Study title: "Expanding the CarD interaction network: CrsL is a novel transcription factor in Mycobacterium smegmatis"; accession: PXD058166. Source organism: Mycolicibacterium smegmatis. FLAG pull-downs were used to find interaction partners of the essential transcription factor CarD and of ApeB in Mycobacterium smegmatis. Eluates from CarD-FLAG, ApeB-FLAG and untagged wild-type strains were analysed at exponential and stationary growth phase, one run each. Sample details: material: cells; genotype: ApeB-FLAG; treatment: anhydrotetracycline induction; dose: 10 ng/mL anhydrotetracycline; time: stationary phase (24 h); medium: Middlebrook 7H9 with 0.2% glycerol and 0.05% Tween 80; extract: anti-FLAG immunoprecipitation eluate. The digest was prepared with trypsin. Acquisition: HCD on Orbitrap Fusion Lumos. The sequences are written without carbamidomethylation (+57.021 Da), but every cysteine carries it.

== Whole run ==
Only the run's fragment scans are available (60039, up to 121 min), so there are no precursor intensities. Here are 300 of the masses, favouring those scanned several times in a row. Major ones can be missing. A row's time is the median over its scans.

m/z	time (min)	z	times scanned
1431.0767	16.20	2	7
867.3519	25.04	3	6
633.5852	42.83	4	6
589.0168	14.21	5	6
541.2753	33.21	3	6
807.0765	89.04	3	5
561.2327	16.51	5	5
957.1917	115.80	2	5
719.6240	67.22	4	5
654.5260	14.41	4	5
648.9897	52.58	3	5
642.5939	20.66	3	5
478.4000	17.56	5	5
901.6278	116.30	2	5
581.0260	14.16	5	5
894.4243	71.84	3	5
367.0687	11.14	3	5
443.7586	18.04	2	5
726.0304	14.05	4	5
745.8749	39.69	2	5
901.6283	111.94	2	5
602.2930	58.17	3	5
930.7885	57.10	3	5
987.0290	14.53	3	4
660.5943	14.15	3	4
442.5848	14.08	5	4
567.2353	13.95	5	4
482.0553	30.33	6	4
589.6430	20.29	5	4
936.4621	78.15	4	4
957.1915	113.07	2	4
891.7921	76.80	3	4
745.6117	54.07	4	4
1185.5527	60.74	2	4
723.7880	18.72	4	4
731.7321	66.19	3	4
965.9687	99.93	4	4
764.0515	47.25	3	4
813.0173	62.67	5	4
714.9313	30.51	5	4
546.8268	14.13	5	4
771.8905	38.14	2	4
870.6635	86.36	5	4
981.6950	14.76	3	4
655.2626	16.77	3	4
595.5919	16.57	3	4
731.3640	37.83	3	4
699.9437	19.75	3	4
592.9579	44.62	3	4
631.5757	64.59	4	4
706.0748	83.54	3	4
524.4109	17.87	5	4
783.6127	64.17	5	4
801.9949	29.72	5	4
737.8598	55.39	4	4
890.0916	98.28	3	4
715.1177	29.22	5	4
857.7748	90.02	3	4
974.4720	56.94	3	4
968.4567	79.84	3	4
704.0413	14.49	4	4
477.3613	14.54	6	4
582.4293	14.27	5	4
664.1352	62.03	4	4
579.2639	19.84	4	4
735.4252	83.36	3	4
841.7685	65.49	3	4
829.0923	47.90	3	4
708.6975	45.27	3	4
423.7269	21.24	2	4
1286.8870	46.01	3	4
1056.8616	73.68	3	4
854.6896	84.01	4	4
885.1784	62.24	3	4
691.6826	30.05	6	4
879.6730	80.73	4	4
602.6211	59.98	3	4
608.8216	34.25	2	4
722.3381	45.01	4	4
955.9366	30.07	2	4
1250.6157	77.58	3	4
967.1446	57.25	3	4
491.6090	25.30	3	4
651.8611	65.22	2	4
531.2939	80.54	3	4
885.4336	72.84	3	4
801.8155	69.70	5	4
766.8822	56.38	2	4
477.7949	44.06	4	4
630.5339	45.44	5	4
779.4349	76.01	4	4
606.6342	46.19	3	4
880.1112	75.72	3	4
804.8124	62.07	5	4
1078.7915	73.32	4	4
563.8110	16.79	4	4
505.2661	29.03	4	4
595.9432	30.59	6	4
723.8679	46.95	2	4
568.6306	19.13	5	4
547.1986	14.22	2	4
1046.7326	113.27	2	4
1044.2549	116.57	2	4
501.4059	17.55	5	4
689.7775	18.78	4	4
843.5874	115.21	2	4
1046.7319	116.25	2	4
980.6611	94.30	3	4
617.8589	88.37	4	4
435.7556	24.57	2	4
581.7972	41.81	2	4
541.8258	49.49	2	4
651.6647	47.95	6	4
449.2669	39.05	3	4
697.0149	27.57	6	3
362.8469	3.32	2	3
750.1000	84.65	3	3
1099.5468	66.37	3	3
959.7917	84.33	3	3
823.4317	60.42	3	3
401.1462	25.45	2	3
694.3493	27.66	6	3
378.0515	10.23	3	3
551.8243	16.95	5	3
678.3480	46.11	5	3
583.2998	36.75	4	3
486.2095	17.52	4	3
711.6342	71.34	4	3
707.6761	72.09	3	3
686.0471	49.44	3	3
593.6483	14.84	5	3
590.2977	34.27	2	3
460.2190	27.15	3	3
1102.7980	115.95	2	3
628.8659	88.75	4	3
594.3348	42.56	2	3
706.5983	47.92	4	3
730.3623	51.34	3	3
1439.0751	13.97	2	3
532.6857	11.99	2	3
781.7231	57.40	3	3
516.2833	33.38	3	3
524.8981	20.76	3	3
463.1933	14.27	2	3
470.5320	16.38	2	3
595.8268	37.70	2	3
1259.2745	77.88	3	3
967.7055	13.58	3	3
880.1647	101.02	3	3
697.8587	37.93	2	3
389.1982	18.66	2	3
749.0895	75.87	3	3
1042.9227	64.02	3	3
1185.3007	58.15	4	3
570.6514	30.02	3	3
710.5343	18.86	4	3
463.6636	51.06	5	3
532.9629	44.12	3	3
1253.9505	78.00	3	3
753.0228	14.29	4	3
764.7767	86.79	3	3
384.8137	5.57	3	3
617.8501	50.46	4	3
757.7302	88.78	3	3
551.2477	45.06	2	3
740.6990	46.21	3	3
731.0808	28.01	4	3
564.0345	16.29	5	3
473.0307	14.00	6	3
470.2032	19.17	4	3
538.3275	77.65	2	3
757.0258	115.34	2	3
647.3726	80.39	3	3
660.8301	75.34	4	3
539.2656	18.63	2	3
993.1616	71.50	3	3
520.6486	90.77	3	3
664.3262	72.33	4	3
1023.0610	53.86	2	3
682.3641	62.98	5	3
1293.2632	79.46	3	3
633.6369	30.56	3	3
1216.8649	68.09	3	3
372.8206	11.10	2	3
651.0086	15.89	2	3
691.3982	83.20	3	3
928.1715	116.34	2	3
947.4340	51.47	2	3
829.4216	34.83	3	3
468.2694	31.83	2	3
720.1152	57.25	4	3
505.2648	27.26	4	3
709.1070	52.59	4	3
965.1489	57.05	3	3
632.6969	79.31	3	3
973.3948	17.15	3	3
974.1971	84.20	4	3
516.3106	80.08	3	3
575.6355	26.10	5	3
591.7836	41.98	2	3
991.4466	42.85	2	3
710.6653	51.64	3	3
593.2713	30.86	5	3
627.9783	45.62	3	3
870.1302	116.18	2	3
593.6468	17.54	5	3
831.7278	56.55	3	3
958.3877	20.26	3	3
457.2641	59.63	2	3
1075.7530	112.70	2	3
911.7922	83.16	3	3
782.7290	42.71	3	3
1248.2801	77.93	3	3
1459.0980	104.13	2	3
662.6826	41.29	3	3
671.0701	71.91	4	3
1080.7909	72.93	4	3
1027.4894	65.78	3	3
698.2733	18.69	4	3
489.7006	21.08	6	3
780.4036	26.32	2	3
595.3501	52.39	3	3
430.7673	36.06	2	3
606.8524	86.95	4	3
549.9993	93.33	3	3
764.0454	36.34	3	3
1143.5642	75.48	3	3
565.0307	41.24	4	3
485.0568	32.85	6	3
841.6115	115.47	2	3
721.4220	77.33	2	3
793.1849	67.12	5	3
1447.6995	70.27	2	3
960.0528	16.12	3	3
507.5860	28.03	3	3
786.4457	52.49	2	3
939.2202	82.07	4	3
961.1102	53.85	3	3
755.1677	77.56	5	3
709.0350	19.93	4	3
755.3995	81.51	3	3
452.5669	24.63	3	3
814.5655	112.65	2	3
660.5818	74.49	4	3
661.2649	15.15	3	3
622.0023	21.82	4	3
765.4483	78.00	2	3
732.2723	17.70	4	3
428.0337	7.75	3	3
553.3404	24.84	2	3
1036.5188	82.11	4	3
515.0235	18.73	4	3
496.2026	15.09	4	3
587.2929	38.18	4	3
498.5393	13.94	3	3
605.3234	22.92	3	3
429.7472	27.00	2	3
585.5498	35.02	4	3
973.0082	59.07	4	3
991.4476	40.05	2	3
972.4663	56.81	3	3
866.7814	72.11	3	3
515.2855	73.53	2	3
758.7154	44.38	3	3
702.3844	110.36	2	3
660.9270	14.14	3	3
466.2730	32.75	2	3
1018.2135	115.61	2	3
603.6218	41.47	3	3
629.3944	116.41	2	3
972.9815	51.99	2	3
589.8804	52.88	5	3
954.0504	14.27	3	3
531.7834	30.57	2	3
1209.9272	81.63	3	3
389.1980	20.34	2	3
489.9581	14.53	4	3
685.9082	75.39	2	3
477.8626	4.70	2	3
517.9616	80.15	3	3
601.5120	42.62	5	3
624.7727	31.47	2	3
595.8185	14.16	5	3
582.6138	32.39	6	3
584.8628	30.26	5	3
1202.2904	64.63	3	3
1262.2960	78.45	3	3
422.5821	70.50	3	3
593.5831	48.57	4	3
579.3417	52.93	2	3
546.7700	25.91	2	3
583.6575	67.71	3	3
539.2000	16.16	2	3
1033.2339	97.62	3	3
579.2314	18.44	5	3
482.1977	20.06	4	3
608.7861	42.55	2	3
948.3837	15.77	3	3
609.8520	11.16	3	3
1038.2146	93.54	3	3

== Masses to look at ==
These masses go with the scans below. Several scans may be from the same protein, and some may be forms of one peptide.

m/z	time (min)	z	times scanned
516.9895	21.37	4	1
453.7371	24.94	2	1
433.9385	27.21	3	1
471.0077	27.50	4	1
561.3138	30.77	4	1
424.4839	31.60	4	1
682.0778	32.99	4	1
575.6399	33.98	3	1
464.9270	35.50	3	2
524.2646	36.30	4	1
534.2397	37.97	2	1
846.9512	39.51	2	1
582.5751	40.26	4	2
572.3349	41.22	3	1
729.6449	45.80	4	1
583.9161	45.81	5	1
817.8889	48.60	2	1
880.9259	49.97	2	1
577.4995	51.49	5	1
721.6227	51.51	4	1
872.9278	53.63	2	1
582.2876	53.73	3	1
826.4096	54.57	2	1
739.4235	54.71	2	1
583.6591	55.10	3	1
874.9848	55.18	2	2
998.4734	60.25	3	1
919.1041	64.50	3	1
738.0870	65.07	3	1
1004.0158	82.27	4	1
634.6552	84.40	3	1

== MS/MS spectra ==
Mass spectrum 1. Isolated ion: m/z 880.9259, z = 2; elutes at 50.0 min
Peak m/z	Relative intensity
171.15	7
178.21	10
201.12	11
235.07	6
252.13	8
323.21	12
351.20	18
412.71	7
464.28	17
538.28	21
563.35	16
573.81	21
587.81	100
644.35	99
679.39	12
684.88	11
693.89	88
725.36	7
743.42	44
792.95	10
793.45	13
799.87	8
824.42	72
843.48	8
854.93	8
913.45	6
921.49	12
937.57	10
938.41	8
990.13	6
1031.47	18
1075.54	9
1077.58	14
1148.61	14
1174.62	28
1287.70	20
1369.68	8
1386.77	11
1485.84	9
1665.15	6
Peak assignments: 679.39 = y5 | 921.49 = y7 +QN | 1077.58 = y9 +GV | 1148.61 = y10 +A | 235.07 = b2 +SM[+15.9949]
Proposed sequence: SM[+15.9949]ASGYAGVQNPLFFR (strong, 90%)
From: NAD(P) transhydrogenase subunit beta (MSMEI_0105, I7FVJ9)

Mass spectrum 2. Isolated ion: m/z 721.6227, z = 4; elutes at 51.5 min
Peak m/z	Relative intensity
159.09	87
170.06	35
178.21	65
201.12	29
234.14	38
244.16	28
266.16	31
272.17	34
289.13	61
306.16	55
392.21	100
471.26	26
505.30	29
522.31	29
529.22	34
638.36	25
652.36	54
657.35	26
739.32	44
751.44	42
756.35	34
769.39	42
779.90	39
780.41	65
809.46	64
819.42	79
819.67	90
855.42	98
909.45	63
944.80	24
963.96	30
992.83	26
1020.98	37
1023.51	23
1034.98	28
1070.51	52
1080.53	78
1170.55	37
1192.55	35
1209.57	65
Peak assignments: 272.17 = y2 +PR | 522.31 = y4 +LH | 809.46 = y7 +TSV | 779.90 = b17(2+) | 909.45 = b19(2+) +VC | 1209.57 = y10-NH3 | 159.09 = immonium W
Proposed sequence: ALGHTSATLVGHADGGLVCWATSVLHPR (weak, 60%); something else (weak, 40%)
From: Epoxide hydrolase EphE (ephE, I7FMD4), if the peptide is right
Likely co-fragmented peptide: LGEDNINVVEGNEQFISASK/3 at m/z 721.69, with 234.14 = y2 | 392.21 = y4 | 505.30 = y5 | 529.22 = b5 | 652.36 = y6 | 756.35 = b7 | 855.42 = b8 | 1023.51 = y9 | 1080.53 = y10

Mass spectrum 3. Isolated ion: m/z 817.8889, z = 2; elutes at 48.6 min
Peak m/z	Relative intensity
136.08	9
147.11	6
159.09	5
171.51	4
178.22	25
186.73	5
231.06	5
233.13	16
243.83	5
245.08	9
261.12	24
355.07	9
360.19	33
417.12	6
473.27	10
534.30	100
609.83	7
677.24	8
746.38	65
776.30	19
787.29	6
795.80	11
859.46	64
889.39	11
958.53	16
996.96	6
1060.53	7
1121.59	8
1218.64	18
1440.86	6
Peak assignments: 534.30 = y4 | 746.38 = y6 +PD | 859.46 = y7 +L | 958.53 = y8 +V | 1121.59 = y9 +Y | 1218.64 = y10 +P | 609.83 = y10(2+) | 417.12 = b4 | 677.24 = b6 +PY | 776.30 = b7 +V | 889.39 = b8 +L | 233.13 = internal-PY-CO | 245.08 = internal-DE | 261.12 = internal-PY | 360.19 = internal-PYV | 473.27 = internal-PYVL | 136.08 = immonium Y
Proposed sequence: GDEDPYVLPDPVYR (strong, 90%)
From: Epoxide hydrolase EphE (ephE, I7FMD4)

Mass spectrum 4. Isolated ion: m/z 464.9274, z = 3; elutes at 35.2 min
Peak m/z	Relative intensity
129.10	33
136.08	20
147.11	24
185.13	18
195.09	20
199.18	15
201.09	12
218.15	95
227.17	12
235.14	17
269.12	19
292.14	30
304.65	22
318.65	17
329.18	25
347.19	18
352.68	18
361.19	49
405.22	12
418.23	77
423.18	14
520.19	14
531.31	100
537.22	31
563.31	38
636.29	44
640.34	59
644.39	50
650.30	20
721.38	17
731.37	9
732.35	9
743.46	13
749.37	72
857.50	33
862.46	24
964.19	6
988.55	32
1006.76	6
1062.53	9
Peak assignments: 147.11 = y1 +K | 218.15 = y2 +A | 347.19 = y3 +E | 418.23 = y4 +A | 531.31 = y5 +L | 644.39 = y6 +L | 743.46 = y7 +V | 857.50 = y8 +N | 988.55 = y9 +M | 563.31 = y10(2+) +H | 640.34 = y12(2+) +PG | 405.22 = b4 | 650.30 = b6 +MN | 749.37 = b7 +V | 862.46 = b8 +L | 129.10 = y1-H2O | 329.18 = y3-H2O | 731.37 = b7-H2O | 732.35 = b7-NH3 | 721.38 = a7 | 185.13 = internal-LA | 195.09 = internal-GH | 199.18 = internal-LL-CO | 201.09 = internal-AE | 227.17 = internal-LL | 292.14 = internal-PGH | 423.18 = internal-PGHM | 537.22 = internal-PGHMN | 636.29 = internal-PGHMNV
Proposed sequence: LPGHMNVLLAEAK (very strong, 99%)
From: NAD(P) transhydrogenase subunit beta (MSMEI_0105, I7FVJ9)

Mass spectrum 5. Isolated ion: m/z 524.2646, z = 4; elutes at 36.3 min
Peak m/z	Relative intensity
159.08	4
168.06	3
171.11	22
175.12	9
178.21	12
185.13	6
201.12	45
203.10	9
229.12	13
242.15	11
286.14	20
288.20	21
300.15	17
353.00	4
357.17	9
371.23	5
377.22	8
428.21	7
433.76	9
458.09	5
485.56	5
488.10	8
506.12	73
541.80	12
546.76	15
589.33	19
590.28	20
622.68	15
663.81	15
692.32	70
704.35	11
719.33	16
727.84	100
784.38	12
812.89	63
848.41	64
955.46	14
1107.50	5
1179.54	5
Peak assignments: 175.12 = y1 +R | 288.20 = y2 +I | 589.33 = y5 +ATE | 704.35 = y6 +D | 955.46 = y8 +NH | 546.76 = y9(2+) +H | 1179.54 = y10 +S | 590.28 = y10(2+) | 663.81 = y11(2+) +F | 692.32 = y12(2+) +G | 727.84 = y13(2+) +A | 485.56 = y13(3+) | 784.38 = y14(2+) +L | 812.89 = y15(2+) +G | 848.41 = y16(2+) +A | 171.11 = b2 +VA | 286.14 = b3 +D | 185.13 = internal-IA | 201.12 = internal-DI-CO | 229.12 = internal-DI | 242.15 = internal-IAG | 300.15 = internal-ADI | 357.17 = internal-DIAG
Proposed sequence: VADIAGLAGFSHNHDATEIR (very strong, 99%)
From: Oxidoreductase (MSMEI_2458, I7G6S5)

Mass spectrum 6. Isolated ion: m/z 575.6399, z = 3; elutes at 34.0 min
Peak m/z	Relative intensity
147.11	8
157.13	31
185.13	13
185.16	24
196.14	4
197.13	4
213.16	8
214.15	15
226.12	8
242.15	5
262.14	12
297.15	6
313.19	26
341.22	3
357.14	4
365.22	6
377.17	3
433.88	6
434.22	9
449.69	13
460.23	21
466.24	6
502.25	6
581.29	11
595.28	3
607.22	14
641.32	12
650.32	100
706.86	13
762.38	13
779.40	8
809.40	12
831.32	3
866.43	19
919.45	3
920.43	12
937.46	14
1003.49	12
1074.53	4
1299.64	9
Peak assignments: 466.24 = y3 +YQR | 595.28 = y4 +E | 779.40 = y6 +AL | 866.43 = y7 +S | 1003.49 = y8 +H | 502.25 = y8(2+) | 1074.53 = y9 +A | 1299.64 = y12 +PGA | 650.32 = y12(2+) | 706.86 = y13(2+) +I | 185.13 = b2 +AI | 313.19 = b3 +Q | 762.38 = y6-NH3 | 641.32 = y12-H2O(2+) | 157.13 = a2 | 214.15 = internal-IQ-CO | 226.12 = internal-PGA | 242.15 = internal-IQ | 297.15 = internal-PGAA | 434.22 = internal-PGAAH
Proposed sequence: AIQIPGAAHSALEYQR (very strong, 99%)
From: Epoxide hydrolase EphE (ephE, I7FMD4)

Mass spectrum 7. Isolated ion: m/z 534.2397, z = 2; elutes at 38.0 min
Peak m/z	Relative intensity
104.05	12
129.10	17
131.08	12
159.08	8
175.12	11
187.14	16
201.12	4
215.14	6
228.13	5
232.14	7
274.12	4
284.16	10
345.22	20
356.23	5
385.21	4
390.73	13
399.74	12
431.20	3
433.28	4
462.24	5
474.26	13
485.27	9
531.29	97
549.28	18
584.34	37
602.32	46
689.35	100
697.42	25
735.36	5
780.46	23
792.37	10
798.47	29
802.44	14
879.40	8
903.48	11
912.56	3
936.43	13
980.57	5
Peak assignments: 175.12 = y1 +R | 462.24 = y3 +WT | 549.28 = y4 +S | 735.36 = y5 +W | 792.37 = y6 +G | 879.40 = y7 +S | 936.43 = y8 +G | 431.20 = y7-H2O(2+) | 104.05 = immonium M
Proposed sequence: MGSGWSWTR (strong, 90%)
From: Cob(I)alamin adenosyltransferase (cobA, I7G0D8)

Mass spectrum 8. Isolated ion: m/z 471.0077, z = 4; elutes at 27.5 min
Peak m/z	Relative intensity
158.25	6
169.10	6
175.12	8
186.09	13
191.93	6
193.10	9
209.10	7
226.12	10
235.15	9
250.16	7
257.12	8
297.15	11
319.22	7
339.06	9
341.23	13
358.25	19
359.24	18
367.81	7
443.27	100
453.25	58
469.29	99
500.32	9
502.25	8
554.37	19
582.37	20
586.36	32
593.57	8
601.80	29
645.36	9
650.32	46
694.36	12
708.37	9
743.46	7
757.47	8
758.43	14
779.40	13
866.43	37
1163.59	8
Compared with scan 6, this peptide measures about 156.10 Da heavier. Shared peaks include scan 6's y6, y7, y8(2+) and y12(2+). Shifted by that mass: that scan's b2 to 341.23 (b3 here), b3 to 469.29 (b4 here).
Peak assignments: 175.12 = y1 +R | 708.37 = y5 | 779.40 = y6 +A | 866.43 = y7 +S | 502.25 = y8(2+) +H | 601.80 = y11(2+) +GAA | 650.32 = y12(2+) +P | 341.23 = b3 +RAI | 469.29 = b4 +Q | 235.15 = b4(2+) | 582.37 = b5 +I | 554.37 = a5 | 209.10 = internal-AH | 226.12 = internal-PGA | 297.15 = internal-PGAA
Proposed sequence: RAIQIPGAAHSALEYQR (very strong, 99%)
From: Epoxide hydrolase EphE (ephE, I7FMD4)

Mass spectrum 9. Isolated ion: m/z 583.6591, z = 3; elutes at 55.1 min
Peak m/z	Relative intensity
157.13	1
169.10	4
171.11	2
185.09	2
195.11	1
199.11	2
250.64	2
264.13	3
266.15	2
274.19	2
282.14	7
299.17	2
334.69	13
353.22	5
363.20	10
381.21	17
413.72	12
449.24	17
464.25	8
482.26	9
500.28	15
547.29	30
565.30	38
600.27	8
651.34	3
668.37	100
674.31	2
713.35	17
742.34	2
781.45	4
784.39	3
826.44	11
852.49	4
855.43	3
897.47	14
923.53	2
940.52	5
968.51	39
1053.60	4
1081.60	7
Peak assignments: 274.19 = y2 +RV | 500.28 = y4 +PE | 250.64 = y4(2+) | 668.37 = y6 +PA | 334.69 = y6(2+) | 781.45 = y7 +L | 852.49 = y8 +A | 923.53 = y9 +A | 600.27 = b5 | 713.35 = b6 +I | 826.44 = b7 +L | 413.72 = b7(2+) | 897.47 = b8 +A | 449.24 = b8(2+) | 968.51 = b9 +A | 1081.60 = b10 +L | 651.34 = y6-NH3 | 940.52 = a9 | 1053.60 = a10 | 169.10 = internal-PA | 266.15 = internal-PAP | 353.22 = internal-AALP
Proposed sequence: DRVNDILAALPAPERV (very strong, 99%)
From: NAD(P) transhydrogenase subunit beta (MSMEI_0105, I7FVJ9)

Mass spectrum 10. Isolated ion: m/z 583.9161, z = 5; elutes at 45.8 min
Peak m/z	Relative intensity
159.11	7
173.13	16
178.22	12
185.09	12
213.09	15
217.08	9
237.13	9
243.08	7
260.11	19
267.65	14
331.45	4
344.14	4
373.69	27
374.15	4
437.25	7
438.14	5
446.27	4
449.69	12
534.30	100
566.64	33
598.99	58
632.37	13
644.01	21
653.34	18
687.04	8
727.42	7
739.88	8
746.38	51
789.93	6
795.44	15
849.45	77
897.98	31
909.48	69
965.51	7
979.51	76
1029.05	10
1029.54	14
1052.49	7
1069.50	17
Peak assignments: 437.25 = y3 +VYR | 534.30 = y4 +P | 267.65 = y4(2+) | 746.38 = y6 +PD | 373.69 = y6(2+) | 727.42 = b13(2+) | 849.45 = b15(2+) +ED | 566.64 = b15(3+) | 897.98 = b16(2+) +P | 598.99 = b16(3+) | 979.51 = b17(2+) +Y | 653.34 = b17(3+) | 1029.05 = b18(2+) +V | 237.13 = b2-NH3 | 185.09 = internal-DP-CO | 213.09 = internal-DP | 1029.54 = b18(2+) isotope
Proposed sequence: RPVNVPVLHLRGDEDPYVLPDPVYR (strong, 90%)
From: Epoxide hydrolase EphE (ephE, I7FMD4)
Likely co-fragmented peptide: VCNYVSWIK/2 at m/z 584.79, with 260.11 = b2 | 374.15 = b3 | 446.27 = y3 | 632.37 = y5 | 795.44 = y6 | 909.48 = y7 | 1069.50 = y8

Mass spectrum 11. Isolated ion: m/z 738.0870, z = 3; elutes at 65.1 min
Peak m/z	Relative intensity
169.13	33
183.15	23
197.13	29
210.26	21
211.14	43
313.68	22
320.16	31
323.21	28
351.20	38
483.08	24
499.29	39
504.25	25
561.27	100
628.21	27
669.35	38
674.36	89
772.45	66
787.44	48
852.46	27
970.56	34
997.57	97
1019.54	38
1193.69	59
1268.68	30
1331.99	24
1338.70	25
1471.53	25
Peak assignments: 504.25 = y5 | 561.27 = y6 +G | 674.36 = y7 +I | 787.44 = y8 +L | 997.57 = y10 +PL | 499.29 = y10(2+) | 1193.69 = y12 +PV | 772.45 = y16(2+) | 669.35 = b8 | 1019.54 = b12 | 169.13 = internal-VP-CO | 183.15 = internal-PL-CO | 197.13 = internal-VP | 211.14 = internal-PL | 351.20 = internal-PPGV
Proposed sequence: GAAGELVAPPGVPVPLLIGGNGTR (strong, 90%)
From: Oxidoreductase (MSMEI_2458, I7G6S5)

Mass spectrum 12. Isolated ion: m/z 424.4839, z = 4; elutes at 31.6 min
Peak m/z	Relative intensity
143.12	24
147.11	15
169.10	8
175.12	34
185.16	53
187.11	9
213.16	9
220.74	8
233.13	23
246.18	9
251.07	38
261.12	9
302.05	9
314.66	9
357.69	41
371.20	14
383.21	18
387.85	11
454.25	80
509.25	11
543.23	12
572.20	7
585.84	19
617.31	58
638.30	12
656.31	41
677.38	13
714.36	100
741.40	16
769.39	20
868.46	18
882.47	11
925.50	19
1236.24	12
Peak assignments: 175.12 = y1 +R | 383.21 = y3 +AH | 454.25 = y4 +A | 617.31 = y5 +Y | 714.36 = y6 +P | 357.69 = y6(2+) | 213.16 = b2 +VI | 868.46 = b9 | 185.16 = a2 | 233.13 = internal-PY-CO | 261.12 = internal-PY
Proposed sequence: VILSHGGGFLPYAAHR (strong, 90%)
From: Amidohydrolase 2 (MSMEG_4043, A0QZJ1)

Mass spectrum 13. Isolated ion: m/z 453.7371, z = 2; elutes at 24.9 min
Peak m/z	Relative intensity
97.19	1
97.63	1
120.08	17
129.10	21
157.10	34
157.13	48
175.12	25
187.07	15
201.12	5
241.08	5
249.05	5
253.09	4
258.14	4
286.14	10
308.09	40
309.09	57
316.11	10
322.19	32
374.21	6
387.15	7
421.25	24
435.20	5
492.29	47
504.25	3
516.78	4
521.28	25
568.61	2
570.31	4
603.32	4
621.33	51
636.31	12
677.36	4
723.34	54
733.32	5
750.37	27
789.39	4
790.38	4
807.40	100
Peak assignments: 175.12 = y1 +R | 322.19 = y2 +F | 421.25 = y3 +V | 492.29 = y4 +A | 621.33 = y5 +E | 750.37 = y6 +E | 807.40 = y7 +G | 157.10 = b2 +VG | 286.14 = b3 +E | 603.32 = y5-H2O | 789.39 = y7-H2O | 129.10 = a2 | 258.14 = a3 | 187.07 = internal-GE | 316.11 = internal-GEE | 387.15 = internal-GEEA | 120.08 = immonium F | 790.38 = y7-H2O isotope
Proposed sequence: VGEEAVFR (very strong, 99%)
From: Cob(I)alamin adenosyltransferase (cobA, I7G0D8)

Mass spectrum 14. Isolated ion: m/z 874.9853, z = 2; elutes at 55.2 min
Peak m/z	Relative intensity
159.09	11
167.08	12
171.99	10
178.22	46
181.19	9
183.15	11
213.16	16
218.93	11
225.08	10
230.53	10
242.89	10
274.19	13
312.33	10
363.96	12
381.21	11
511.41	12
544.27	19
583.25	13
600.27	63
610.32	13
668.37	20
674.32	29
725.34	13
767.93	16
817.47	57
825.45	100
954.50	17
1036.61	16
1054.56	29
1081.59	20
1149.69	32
Same neutral mass as scan 9, in a different charge state and at about the same time. Shared peaks include that scan's b5, b10, y2 and y6.
Peak assignments: 274.19 = y2 +RV | 668.37 = y6 | 1036.61 = y10 | 1149.69 = y11 +I | 817.47 = y15(2+) | 600.27 = b5 | 1081.59 = b10 | 583.25 = b5-NH3
Proposed sequence: DRVNDILAALPAPERV (strong, 90%)
From: NAD(P) transhydrogenase subunit beta (MSMEI_0105, I7FVJ9)

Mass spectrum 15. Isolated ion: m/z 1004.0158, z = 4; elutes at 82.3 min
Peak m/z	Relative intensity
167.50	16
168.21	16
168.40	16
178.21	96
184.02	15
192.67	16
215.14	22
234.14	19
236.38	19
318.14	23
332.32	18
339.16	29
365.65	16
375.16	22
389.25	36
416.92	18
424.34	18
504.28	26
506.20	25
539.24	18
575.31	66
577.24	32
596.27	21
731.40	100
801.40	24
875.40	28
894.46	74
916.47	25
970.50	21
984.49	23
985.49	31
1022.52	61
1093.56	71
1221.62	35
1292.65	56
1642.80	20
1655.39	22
Peak assignments: 389.25 = y3 +LTR | 504.28 = y4 +D | 575.31 = y5 +A | 731.40 = y7 +GV | 894.46 = y8 +Y | 1022.52 = y9 +Q | 1093.56 = y10 +A | 1221.62 = y11 +Q | 1292.65 = y12 +A | 984.49 = y19(2+) | 916.47 = b18(2+) | 339.16 = b3-H2O | 539.24 = b5-H2O | 596.27 = b6-H2O | 801.40 = b16-H2O(2+) | 215.14 = a2 | 318.14 = internal-PGY | 375.16 = internal-PGYG | 506.20 = internal-PGYGM | 577.24 = internal-PGYGMA
Proposed sequence: EINAEGVAELLAHANSVIITPGYGMAVAQAQYGVADLTR (strong, 90%)
From: NAD(P) transhydrogenase subunit beta (MSMEI_0105, I7FVJ9)

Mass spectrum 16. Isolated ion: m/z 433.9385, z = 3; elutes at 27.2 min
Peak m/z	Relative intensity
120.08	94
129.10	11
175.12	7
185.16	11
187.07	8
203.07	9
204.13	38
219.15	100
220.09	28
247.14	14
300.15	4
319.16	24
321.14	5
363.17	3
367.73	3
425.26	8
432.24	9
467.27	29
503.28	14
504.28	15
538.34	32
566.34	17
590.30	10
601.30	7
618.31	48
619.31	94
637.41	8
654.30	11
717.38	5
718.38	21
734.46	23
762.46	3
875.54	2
Peak assignments: 175.12 = y1 +R | 425.26 = y3 +HL | 538.34 = y4 +L | 637.41 = y5 +V | 734.46 = y6 +P | 367.73 = y6(2+) | 467.27 = b4 | 566.34 = b5 +V | 762.46 = b7 +PV | 875.54 = b8 +L
Proposed sequence: RPVNVPVLHLR (very strong, 99%)
From: Epoxide hydrolase EphE (ephE, I7FMD4)

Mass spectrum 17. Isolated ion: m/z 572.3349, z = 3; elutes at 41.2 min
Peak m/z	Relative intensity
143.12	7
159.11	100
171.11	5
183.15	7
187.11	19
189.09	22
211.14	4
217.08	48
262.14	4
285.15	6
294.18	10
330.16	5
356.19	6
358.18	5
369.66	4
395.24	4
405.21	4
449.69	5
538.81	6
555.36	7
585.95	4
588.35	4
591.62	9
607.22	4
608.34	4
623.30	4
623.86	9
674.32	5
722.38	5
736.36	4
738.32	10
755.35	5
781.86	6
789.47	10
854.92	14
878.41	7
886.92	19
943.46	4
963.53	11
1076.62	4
Peak assignments: 555.36 = y5 | 789.47 = y7 +PH | 395.24 = y7(2+) | 963.53 = y9 +SS | 1076.62 = y10 +I | 538.81 = y10(2+) | 588.35 = y11(2+) +V | 623.86 = y12(2+) +A | 171.11 = b2 +AV | 285.15 = b3 +N | 356.19 = b4 +A | 143.12 = a2
Proposed sequence: AVNAIAVISSPHPVALR (very strong, 99%)
From: Epoxide hydrolase EphE (ephE, I7FMD4)

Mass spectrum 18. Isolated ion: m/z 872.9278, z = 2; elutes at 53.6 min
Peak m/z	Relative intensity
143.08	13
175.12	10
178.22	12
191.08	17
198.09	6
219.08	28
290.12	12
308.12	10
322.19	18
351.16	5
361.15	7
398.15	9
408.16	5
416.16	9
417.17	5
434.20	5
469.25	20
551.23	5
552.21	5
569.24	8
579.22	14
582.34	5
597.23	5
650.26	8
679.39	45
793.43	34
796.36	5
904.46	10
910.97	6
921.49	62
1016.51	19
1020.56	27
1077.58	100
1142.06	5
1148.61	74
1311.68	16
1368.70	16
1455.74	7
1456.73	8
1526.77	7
Relative to scan 1, the neutral mass is about 16.00 Da lighter. Recurring here: scan 1's y5, y7, y9 and y10. Shifted by that mass: that scan's b2 to 219.08.
Peak assignments: 175.12 = y1 +R | 322.19 = y2 +F | 469.25 = y3 +F | 582.34 = y4 +L | 679.39 = y5 +P | 793.43 = y6 +N | 921.49 = y7 +Q | 1020.56 = y8 +V | 1077.58 = y9 +G | 1148.61 = y10 +A | 1311.68 = y11 +Y | 1368.70 = y12 +G | 1455.74 = y13 +S | 1526.77 = y14 +A | 219.08 = b2 +SM | 290.12 = b3 +A | 597.23 = b6 +SGY | 904.46 = y7-NH3 | 416.16 = b5-H2O | 579.22 = b6-H2O | 650.26 = b7-H2O | 191.08 = a2 | 569.24 = a6 | 308.12 = internal-SGY | 1456.73 = y13 isotope
Proposed sequence: SMASGYAGVQNPLFFR (very strong, 99%)
From: NAD(P) transhydrogenase subunit beta (MSMEI_0105, I7FVJ9)

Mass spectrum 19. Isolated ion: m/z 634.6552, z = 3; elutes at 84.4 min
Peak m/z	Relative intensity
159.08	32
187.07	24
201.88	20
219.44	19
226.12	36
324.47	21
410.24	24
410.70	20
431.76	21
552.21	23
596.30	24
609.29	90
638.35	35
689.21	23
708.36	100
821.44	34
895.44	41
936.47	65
Peak assignments: 609.29 = y5 | 708.36 = y6 +V | 821.44 = y7 +L | 936.47 = y8 +D | 187.07 = b2 +DA | 596.30 = b6 | 895.44 = b9 +IDA | 159.08 = a2 | 226.12 = internal-PQ | 410.24 = internal-PQAL | 638.35 = internal-PQALID
Proposed sequence: DAPQALIDAADLVTEMTK (strong, 90%)
From: Cob(I)alamin adenosyltransferase (cobA, I7G0D8)

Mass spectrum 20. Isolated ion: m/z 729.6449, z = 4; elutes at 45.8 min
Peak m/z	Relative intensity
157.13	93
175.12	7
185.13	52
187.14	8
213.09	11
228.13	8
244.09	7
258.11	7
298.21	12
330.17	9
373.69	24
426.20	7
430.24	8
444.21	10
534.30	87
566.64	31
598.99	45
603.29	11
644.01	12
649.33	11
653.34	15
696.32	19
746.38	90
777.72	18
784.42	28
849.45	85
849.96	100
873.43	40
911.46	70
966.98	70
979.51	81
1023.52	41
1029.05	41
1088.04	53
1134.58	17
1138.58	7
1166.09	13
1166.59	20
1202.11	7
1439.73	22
The same neutral mass as scan 10, at another charge and at about the same time. The peaks in common include that scan's b15(3+), b16(3+), b17(2+), b17(3+), b18(2+), y4, y6 and y6(2+).
Peak assignments: 175.12 = y1 +R | 534.30 = y4 +PVY | 649.33 = y5 +D | 746.38 = y6 +P | 373.69 = y6(2+) | 430.24 = y7(2+) +L | 849.45 = b15(2+) | 566.64 = b15(3+) | 598.99 = b16(3+) +P | 979.51 = b17(2+) +Y | 653.34 = b17(3+) | 1029.05 = b18(2+) +V | 213.09 = internal-DP | 849.96 = b15(2+) isotope
Proposed sequence: RPVNVPVLHLRGDEDPYVLPDPVYR (strong, 90%)
From: Epoxide hydrolase EphE (ephE, I7FMD4)

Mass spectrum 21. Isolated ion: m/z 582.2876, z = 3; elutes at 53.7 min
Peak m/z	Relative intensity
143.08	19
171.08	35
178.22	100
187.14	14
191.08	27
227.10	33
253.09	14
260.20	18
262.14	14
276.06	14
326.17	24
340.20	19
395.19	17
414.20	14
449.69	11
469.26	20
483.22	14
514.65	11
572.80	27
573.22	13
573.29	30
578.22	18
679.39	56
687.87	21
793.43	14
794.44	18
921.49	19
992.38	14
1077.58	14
The same neutral mass as scan 18, at another charge and at about the same time. The peaks in common include scan 18's y3, y5, y6, y7 and y9.
Peak assignments: 469.26 = y3 +FFR | 679.39 = y5 +PL | 340.20 = y5(2+) | 793.43 = y6 +N | 921.49 = y7 +Q | 1077.58 = y9 +GV | 191.08 = a2
Proposed sequence: SMASGYAGVQNPLFFR (strong, 90%)
From: NAD(P) transhydrogenase subunit beta (MSMEI_0105, I7FVJ9)

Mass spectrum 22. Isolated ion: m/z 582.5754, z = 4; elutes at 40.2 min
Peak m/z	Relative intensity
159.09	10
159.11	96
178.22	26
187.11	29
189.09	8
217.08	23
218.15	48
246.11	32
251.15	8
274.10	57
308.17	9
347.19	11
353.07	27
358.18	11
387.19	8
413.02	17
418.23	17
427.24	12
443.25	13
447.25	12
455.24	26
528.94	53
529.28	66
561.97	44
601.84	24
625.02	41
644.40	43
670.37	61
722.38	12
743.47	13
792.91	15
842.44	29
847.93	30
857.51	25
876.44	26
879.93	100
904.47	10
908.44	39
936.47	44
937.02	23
Compared with scan 4, this peptide measures about 934.51 Da heavier. Recurring here: scan 4's y2, y3, y4, y6 and y8.
Peak assignments: 218.15 = y2 +AK | 347.19 = y3 +E | 418.23 = y4 +A | 644.40 = y6 +LL | 857.51 = y8 +NV | 937.02 = y18(2+) | 625.02 = y18(3+) | 455.24 = b4 | 601.84 = b12(2+) | 670.37 = b13(2+) +H | 447.25 = b13(3+) | 792.91 = b15(2+) +MN | 528.94 = b15(3+) | 842.44 = b16(2+) +V | 561.97 = b16(3+) | 427.24 = a4 | 251.15 = internal-IH | 308.17 = internal-GIH | 529.28 = b15(3+) isotope
Proposed sequence: FGIHPVAGRLPGHMNVLLAEAK (strong, 90%)
From: NAD(P) transhydrogenase subunit beta (MSMEI_0105, I7FVJ9)

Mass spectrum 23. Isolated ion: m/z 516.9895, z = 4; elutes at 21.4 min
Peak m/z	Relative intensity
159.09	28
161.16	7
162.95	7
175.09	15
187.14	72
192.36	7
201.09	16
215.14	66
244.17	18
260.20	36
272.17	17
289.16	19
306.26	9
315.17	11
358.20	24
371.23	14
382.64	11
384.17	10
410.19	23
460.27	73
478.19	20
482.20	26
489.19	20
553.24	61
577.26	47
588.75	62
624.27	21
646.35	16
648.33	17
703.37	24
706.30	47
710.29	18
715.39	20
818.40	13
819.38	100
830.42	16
Peak assignments: 260.20 = y2 +IK | 460.27 = y4 +AE | 646.35 = y5 +W | 703.37 = y6 +G | 818.40 = y7 +D | 482.20 = b9(2+) | 553.24 = b11(2+) +AA | 588.75 = b12(2+) +A | 624.27 = b13(2+) +A | 710.29 = b15(2+) +DG | 371.23 = y3-H2O | 315.17 = y5-NH3(2+) | 159.09 = immonium W
Proposed sequence: KHGSDDDHAAAAADGWAEIK (strong, 90%)
From: Cob(I)alamin adenosyltransferase (cobA, I7G0D8)

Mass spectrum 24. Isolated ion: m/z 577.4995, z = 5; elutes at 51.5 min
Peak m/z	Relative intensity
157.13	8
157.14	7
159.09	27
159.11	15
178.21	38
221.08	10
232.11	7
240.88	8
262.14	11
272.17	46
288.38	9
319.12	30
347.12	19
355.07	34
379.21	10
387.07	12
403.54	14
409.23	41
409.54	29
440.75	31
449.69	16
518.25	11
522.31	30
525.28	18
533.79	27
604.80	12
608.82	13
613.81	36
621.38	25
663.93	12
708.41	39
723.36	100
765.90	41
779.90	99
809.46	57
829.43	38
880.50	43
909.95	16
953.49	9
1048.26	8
Peak assignments: 272.17 = y2 +PR | 409.23 = y3 +H | 522.31 = y4 +L | 621.38 = y5 +V | 708.41 = y6 +S | 809.46 = y7 +T | 880.50 = y8 +A | 440.75 = y8(2+) | 533.79 = y9(2+) +W | 613.81 = y10(2+) +C | 409.54 = y10(3+) | 379.21 = b4 | 608.82 = b13(2+) | 723.36 = b16(2+) +DGG | 779.90 = b17(2+) +L | 829.43 = b18(2+) +V | 525.28 = y9-NH3(2+) | 604.80 = y10-H2O(2+) | 157.13 = a2 | 319.12 = internal-CW-CO | 347.12 = internal-CW | 159.09 = immonium W
Proposed sequence: ALGHTSATLVGHADGGLVCWATSVLHPR (strong, 90%)
From: Epoxide hydrolase EphE (ephE, I7FMD4)

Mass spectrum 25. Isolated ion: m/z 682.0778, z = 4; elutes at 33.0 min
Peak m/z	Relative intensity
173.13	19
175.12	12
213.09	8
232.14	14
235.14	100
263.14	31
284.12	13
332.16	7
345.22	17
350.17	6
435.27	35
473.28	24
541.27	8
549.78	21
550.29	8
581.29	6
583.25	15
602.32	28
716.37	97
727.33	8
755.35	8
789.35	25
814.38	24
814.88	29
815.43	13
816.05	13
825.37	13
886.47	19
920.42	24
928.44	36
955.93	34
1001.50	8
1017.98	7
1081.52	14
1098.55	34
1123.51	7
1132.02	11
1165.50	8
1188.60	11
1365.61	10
Peak assignments: 175.12 = y1 +R | 232.14 = y2 +G | 345.22 = y3 +L | 473.28 = y4 +Q | 602.32 = y5 +E | 716.37 = y6 +N | 815.43 = y7 +V | 886.47 = y8 +A | 1001.50 = y9 +D | 1098.55 = y10 +P | 549.78 = y10(2+) | 1132.02 = y21(2+) | 263.14 = b2 +YV | 350.17 = b3 +S | 814.38 = b15(2+) | 920.42 = b17(2+) +PD | 955.93 = b18(2+) +A | 541.27 = y10-NH3(2+) | 1123.51 = y21-NH3(2+) | 332.16 = b3-H2O | 235.14 = a2 | 213.09 = internal-PD | 284.12 = internal-PDA | 814.88 = b15(2+) isotope
Proposed sequence: YVSITGAGHFAHEEQPDAVNEQLGR (very strong, 99%)
From: Epoxide hydrolase EphE (ephE, I7FMD4)

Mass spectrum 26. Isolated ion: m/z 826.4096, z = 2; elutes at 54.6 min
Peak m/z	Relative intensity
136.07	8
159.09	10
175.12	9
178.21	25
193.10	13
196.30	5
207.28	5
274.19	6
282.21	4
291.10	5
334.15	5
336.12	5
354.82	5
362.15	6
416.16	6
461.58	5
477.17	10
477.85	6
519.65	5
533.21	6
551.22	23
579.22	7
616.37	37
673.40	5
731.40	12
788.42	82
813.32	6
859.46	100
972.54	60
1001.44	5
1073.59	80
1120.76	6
Peak assignments: 175.12 = y1 +R | 274.19 = y2 +V | 616.37 = y6 | 731.40 = y7 +D | 788.42 = y8 +G | 859.46 = y9 +A | 972.54 = y10 +L | 1073.59 = y11 +T | 336.12 = b3 +GYD | 579.22 = b5 +GW | 193.10 = a2 | 551.22 = a5 | 136.07 = immonium Y | 159.09 = immonium W
Proposed sequence: GYDGWTLAGDTAGLVR (very strong, 99%)
From: Epoxide hydrolase EphE (ephE, I7FMD4)

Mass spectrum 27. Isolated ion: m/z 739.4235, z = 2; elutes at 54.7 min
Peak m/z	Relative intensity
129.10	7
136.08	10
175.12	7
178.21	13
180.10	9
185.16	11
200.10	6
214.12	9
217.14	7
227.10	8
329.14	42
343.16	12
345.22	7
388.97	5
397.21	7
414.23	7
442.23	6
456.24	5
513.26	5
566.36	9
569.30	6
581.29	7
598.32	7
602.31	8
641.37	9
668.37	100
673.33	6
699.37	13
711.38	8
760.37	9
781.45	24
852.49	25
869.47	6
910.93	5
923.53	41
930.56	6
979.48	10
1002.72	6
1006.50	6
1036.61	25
Compared with scan 9, the neutral mass is about 271.12 Da lighter. Recurring here: scan 9's y6, y7, y8 and y9. Shifted by that mass: scan 9's b5 to 329.14 (b3 here), b6 to 442.23 (b4 here).
Peak assignments: 668.37 = y6 | 781.45 = y7 +L | 852.49 = y8 +A | 923.53 = y9 +A | 1036.61 = y10 +L | 214.12 = b2 +VN | 329.14 = b3 +D | 442.23 = b4 +I | 414.23 = a4 | 227.10 = internal-PE | 343.16 = internal-NDI | 456.24 = internal-NDIL
Proposed sequence: VNDILAALPAPERV (very strong, 99%)
From: NAD(P) transhydrogenase subunit beta (MSMEI_0105, I7FVJ9)

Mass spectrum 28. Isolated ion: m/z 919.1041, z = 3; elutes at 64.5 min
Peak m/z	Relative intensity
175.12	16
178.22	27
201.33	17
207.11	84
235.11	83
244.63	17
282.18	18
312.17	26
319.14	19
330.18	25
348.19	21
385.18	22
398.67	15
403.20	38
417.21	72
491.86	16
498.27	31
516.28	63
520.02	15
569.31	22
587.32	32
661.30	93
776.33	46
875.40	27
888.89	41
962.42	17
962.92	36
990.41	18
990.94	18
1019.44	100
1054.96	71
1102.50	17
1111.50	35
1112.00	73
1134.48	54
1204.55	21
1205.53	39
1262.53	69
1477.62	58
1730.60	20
Peak assignments: 175.12 = y1 +R | 312.17 = y2 +H | 661.30 = y5 +YGE | 776.33 = y6 +D | 875.40 = y7 +V | 990.41 = y8 +D | 1134.48 = y10 +GS | 1262.53 = y12 +GA | 1477.62 = y14 +NT | 888.89 = y17(2+) +GIE | 962.42 = y18(2+) +F | 990.94 = y19(2+) +G | 1019.44 = y20(2+) +G | 1054.96 = y21(2+) +A | 1111.50 = y22(2+) +I | 1204.55 = y24(2+) +SV | 235.11 = b2 +SF | 348.19 = b3 +I | 1102.50 = y22-H2O(2+) | 330.18 = b3-H2O | 417.21 = b4-H2O | 516.28 = b5-H2O | 207.11 = a2 | 319.14 = internal-GGFG | 962.92 = y18(2+) isotope | 1112.00 = y22(2+) isotope
Proposed sequence: SFISVIAGGFGIENTGAGSDVDYGEHR (very strong, 99%)
From: NAD(P) transhydrogenase subunit beta (MSMEI_0105, I7FVJ9)

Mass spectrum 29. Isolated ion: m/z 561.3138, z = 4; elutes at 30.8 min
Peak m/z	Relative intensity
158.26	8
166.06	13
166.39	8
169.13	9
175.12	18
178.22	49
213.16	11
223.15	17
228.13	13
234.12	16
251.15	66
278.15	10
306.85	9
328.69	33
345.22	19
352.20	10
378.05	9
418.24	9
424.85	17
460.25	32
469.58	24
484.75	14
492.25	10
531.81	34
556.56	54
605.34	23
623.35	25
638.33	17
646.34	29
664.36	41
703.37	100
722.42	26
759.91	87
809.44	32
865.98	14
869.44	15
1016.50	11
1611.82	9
Peak assignments: 175.12 = y1 +R | 345.22 = y3 +VA | 460.25 = y4 +D | 328.69 = y6(2+) +PV | 531.81 = y9(2+) +LRH | 703.37 = y12(2+) +NND | 759.91 = y13(2+) +L | 809.44 = y14(2+) +V | 865.98 = y15(2+) +L | 251.15 = b2 +LH | 352.20 = b3 +T | 623.35 = b6 +GTL | 722.42 = b7 +V | 646.34 = b12(2+) | 492.25 = b5-H2O | 605.34 = b6-H2O | 223.15 = a2 | 556.56 = p-NH3(4+) | 213.16 = internal-LV | 228.13 = internal-LN
Proposed sequence: LHTGTLVLNNDLRHPVDVAR via the M+2 peak (very strong, 99%)
From: Oxidoreductase (MSMEI_2458, I7G6S5)

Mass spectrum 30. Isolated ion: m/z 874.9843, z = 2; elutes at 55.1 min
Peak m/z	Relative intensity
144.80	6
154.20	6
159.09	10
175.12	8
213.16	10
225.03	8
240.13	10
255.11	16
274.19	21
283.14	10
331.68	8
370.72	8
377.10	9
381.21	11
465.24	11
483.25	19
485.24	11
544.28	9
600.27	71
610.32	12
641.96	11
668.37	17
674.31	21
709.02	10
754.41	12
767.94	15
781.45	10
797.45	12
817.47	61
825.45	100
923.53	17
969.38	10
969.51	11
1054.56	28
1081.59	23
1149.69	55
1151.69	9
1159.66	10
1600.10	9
The same neutral mass as scan 9, at another charge and at about the same time. Shared peaks include that scan's b5, b10, y2, y6, y7 and y9.
Peak assignments: 274.19 = y2 +RV | 668.37 = y6 | 781.45 = y7 +L | 923.53 = y9 +AA | 1149.69 = y11 +IL | 817.47 = y15(2+) | 485.24 = b4 | 600.27 = b5 +D | 1081.59 = b10 | 483.25 = y4-NH3 | 255.11 = b2-NH3
Proposed sequence: DRVNDILAALPAPERV (strong, 90%)
From: NAD(P) transhydrogenase subunit beta (MSMEI_0105, I7FVJ9)

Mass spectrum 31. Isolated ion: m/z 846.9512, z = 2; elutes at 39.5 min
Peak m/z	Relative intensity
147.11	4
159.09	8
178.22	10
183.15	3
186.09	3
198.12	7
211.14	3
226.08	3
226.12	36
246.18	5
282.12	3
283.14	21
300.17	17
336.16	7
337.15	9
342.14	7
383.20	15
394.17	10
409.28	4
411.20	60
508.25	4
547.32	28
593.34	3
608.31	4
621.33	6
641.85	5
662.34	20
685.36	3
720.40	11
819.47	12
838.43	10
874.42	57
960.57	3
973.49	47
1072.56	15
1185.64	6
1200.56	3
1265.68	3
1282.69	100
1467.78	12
Peak assignments: 547.32 = y5 | 662.34 = y6 +D | 874.42 = y8 +PD | 973.49 = y9 +V | 1072.56 = y10 +V | 1185.64 = y11 +L | 1282.69 = y12 +P | 641.85 = y12(2+) | 1467.78 = y14 +GQ | 226.12 = b2 +PQ | 283.14 = b3 +G | 411.20 = b4 +Q | 508.25 = b5 +P | 621.33 = b6 +L | 720.40 = b7 +V | 819.47 = b8 +V | 1265.68 = y12-NH3 | 394.17 = b4-NH3 | 198.12 = a2 | 383.20 = a4 | 593.34 = a6 | 838.43 = p-NH3(2+) | 183.15 = internal-PL-CO | 186.09 = internal-QG | 211.14 = internal-PL | 409.28 = internal-PLVV
Proposed sequence: PQGQPLVVPDDGLTTR (very strong, 99%)
From: Cob(I)alamin adenosyltransferase (cobA, I7G0D8)

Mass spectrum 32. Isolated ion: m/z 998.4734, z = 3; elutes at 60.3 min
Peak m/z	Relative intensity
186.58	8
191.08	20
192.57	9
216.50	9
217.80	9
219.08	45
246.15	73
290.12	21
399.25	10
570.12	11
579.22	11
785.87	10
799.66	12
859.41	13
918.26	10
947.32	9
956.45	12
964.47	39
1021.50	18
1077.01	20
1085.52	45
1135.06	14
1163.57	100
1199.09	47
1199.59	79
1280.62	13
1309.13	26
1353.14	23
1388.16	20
Peak assignments: 246.15 = y2 +AR | 785.87 = y13(2+) | 859.41 = y14(2+) +F | 964.47 = y16(2+) +PL | 1021.50 = y17(2+) +N | 1085.52 = y18(2+) +Q | 1135.06 = y19(2+) +V | 1163.57 = y20(2+) +G | 1199.09 = y21(2+) +A | 1280.62 = y22(2+) +Y | 1309.13 = y23(2+) +G | 1388.16 = y25(2+) +AS | 219.08 = b2 +SM | 290.12 = b3 +A | 1077.01 = y18-NH3(2+) | 579.22 = b6-H2O | 191.08 = a2 | 1199.59 = y21(2+) isotope
Proposed sequence: SMASGYAGVQNPLFFRDNTQMLFGDAR (very strong, 99%)
From: NAD(P) transhydrogenase subunit beta (MSMEI_0105, I7FVJ9)

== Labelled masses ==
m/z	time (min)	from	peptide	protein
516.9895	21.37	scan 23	KHGSDDDHAAAAADGWAEIK	cobA
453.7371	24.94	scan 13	VGEEAVFR	cobA
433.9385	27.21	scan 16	RPVNVPVLHLR	ephE
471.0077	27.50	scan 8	RAIQIPGAAHSALEYQR	ephE
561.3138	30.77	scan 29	LHTGTLVLNNDLRHPVDVAR via the M+2 peak	Oxidoreductase (I7G6S5)
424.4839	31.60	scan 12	VILSHGGGFLPYAAHR	Amidohydrolase 2 (A0QZJ1)
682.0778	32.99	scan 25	YVSITGAGHFAHEEQPDAVNEQLGR	ephE
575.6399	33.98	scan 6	AIQIPGAAHSALEYQR	ephE
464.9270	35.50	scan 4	LPGHMNVLLAEAK	NAD(P) transhydrogenase subunit beta (I7FVJ9)
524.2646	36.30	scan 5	VADIAGLAGFSHNHDATEIR	Oxidoreductase (I7G6S5)
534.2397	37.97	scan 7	MGSGWSWTR	cobA
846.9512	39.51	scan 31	PQGQPLVVPDDGLTTR	cobA
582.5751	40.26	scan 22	FGIHPVAGRLPGHMNVLLAEAK	NAD(P) transhydrogenase subunit beta (I7FVJ9)
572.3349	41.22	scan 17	AVNAIAVISSPHPVALR	ephE
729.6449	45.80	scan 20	RPVNVPVLHLRGDEDPYVLPDPVYR	ephE
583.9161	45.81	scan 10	RPVNVPVLHLRGDEDPYVLPDPVYR	ephE
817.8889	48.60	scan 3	GDEDPYVLPDPVYR	ephE
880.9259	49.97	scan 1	SM[+15.9949]ASGYAGVQNPLFFR	NAD(P) transhydrogenase subunit beta (I7FVJ9)
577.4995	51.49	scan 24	ALGHTSATLVGHADGGLVCWATSVLHPR	ephE
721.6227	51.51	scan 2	ALGHTSATLVGHADGGLVCWATSVLHPR (uncertain)	ephE, if the peptide is right
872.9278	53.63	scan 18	SMASGYAGVQNPLFFR	NAD(P) transhydrogenase subunit beta (I7FVJ9)
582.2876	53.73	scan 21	SMASGYAGVQNPLFFR	NAD(P) transhydrogenase subunit beta (I7FVJ9)
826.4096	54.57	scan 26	GYDGWTLAGDTAGLVR	ephE
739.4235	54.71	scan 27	VNDILAALPAPERV	NAD(P) transhydrogenase subunit beta (I7FVJ9)
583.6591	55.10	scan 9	DRVNDILAALPAPERV	NAD(P) transhydrogenase subunit beta (I7FVJ9)
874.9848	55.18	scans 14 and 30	DRVNDILAALPAPERV	NAD(P) transhydrogenase subunit beta (I7FVJ9)
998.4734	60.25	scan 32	SMASGYAGVQNPLFFRDNTQMLFGDAR	NAD(P) transhydrogenase subunit beta (I7FVJ9)
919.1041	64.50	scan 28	SFISVIAGGFGIENTGAGSDVDYGEHR	NAD(P) transhydrogenase subunit beta (I7FVJ9)
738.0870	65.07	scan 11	GAAGELVAPPGVPVPLLIGGNGTR	Oxidoreductase (I7G6S5)
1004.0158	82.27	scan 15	EINAEGVAELLAHANSVIITPGYGMAVAQAQYGVADLTR	NAD(P) transhydrogenase subunit beta (I7FVJ9)
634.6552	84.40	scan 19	DAPQALIDAADLVTEMTK	cobA

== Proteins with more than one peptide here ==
- Scans 1, 4, 9, 14, 15, 18, 21, 22, 27, 28, 30 and 32: 8 peptides of NAD(P) transhydrogenase subunit beta (MSMEI_0105, I7FVJ9). These scans cover residues 278-343, 354-375 and 438-480 of its 480 residues.
- Scans 3, 6, 8, 10, 16, 17, 20, 24, 25 and 26: 9 peptides of Epoxide hydrolase EphE (ephE, I7FMD4). These scans cover residues 90-150, 215-231, 251-275 and 285-309 of its 316 residues. Scan 2 may belong here too.
- Scans 5, 11 and 29: 3 peptides of Oxidoreductase (MSMEI_2458, I7G6S5). These scans cover residues 66-85, 155-178 and 186-205 of its 319 residues.
- Scans 7, 13, 19, 23 and 31: 5 peptides of Cob(I)alamin adenosyltransferase (cobA, I7G0D8). These scans cover residues 2-17, 66-73, 93-121 and 170-187 of its 204 residues.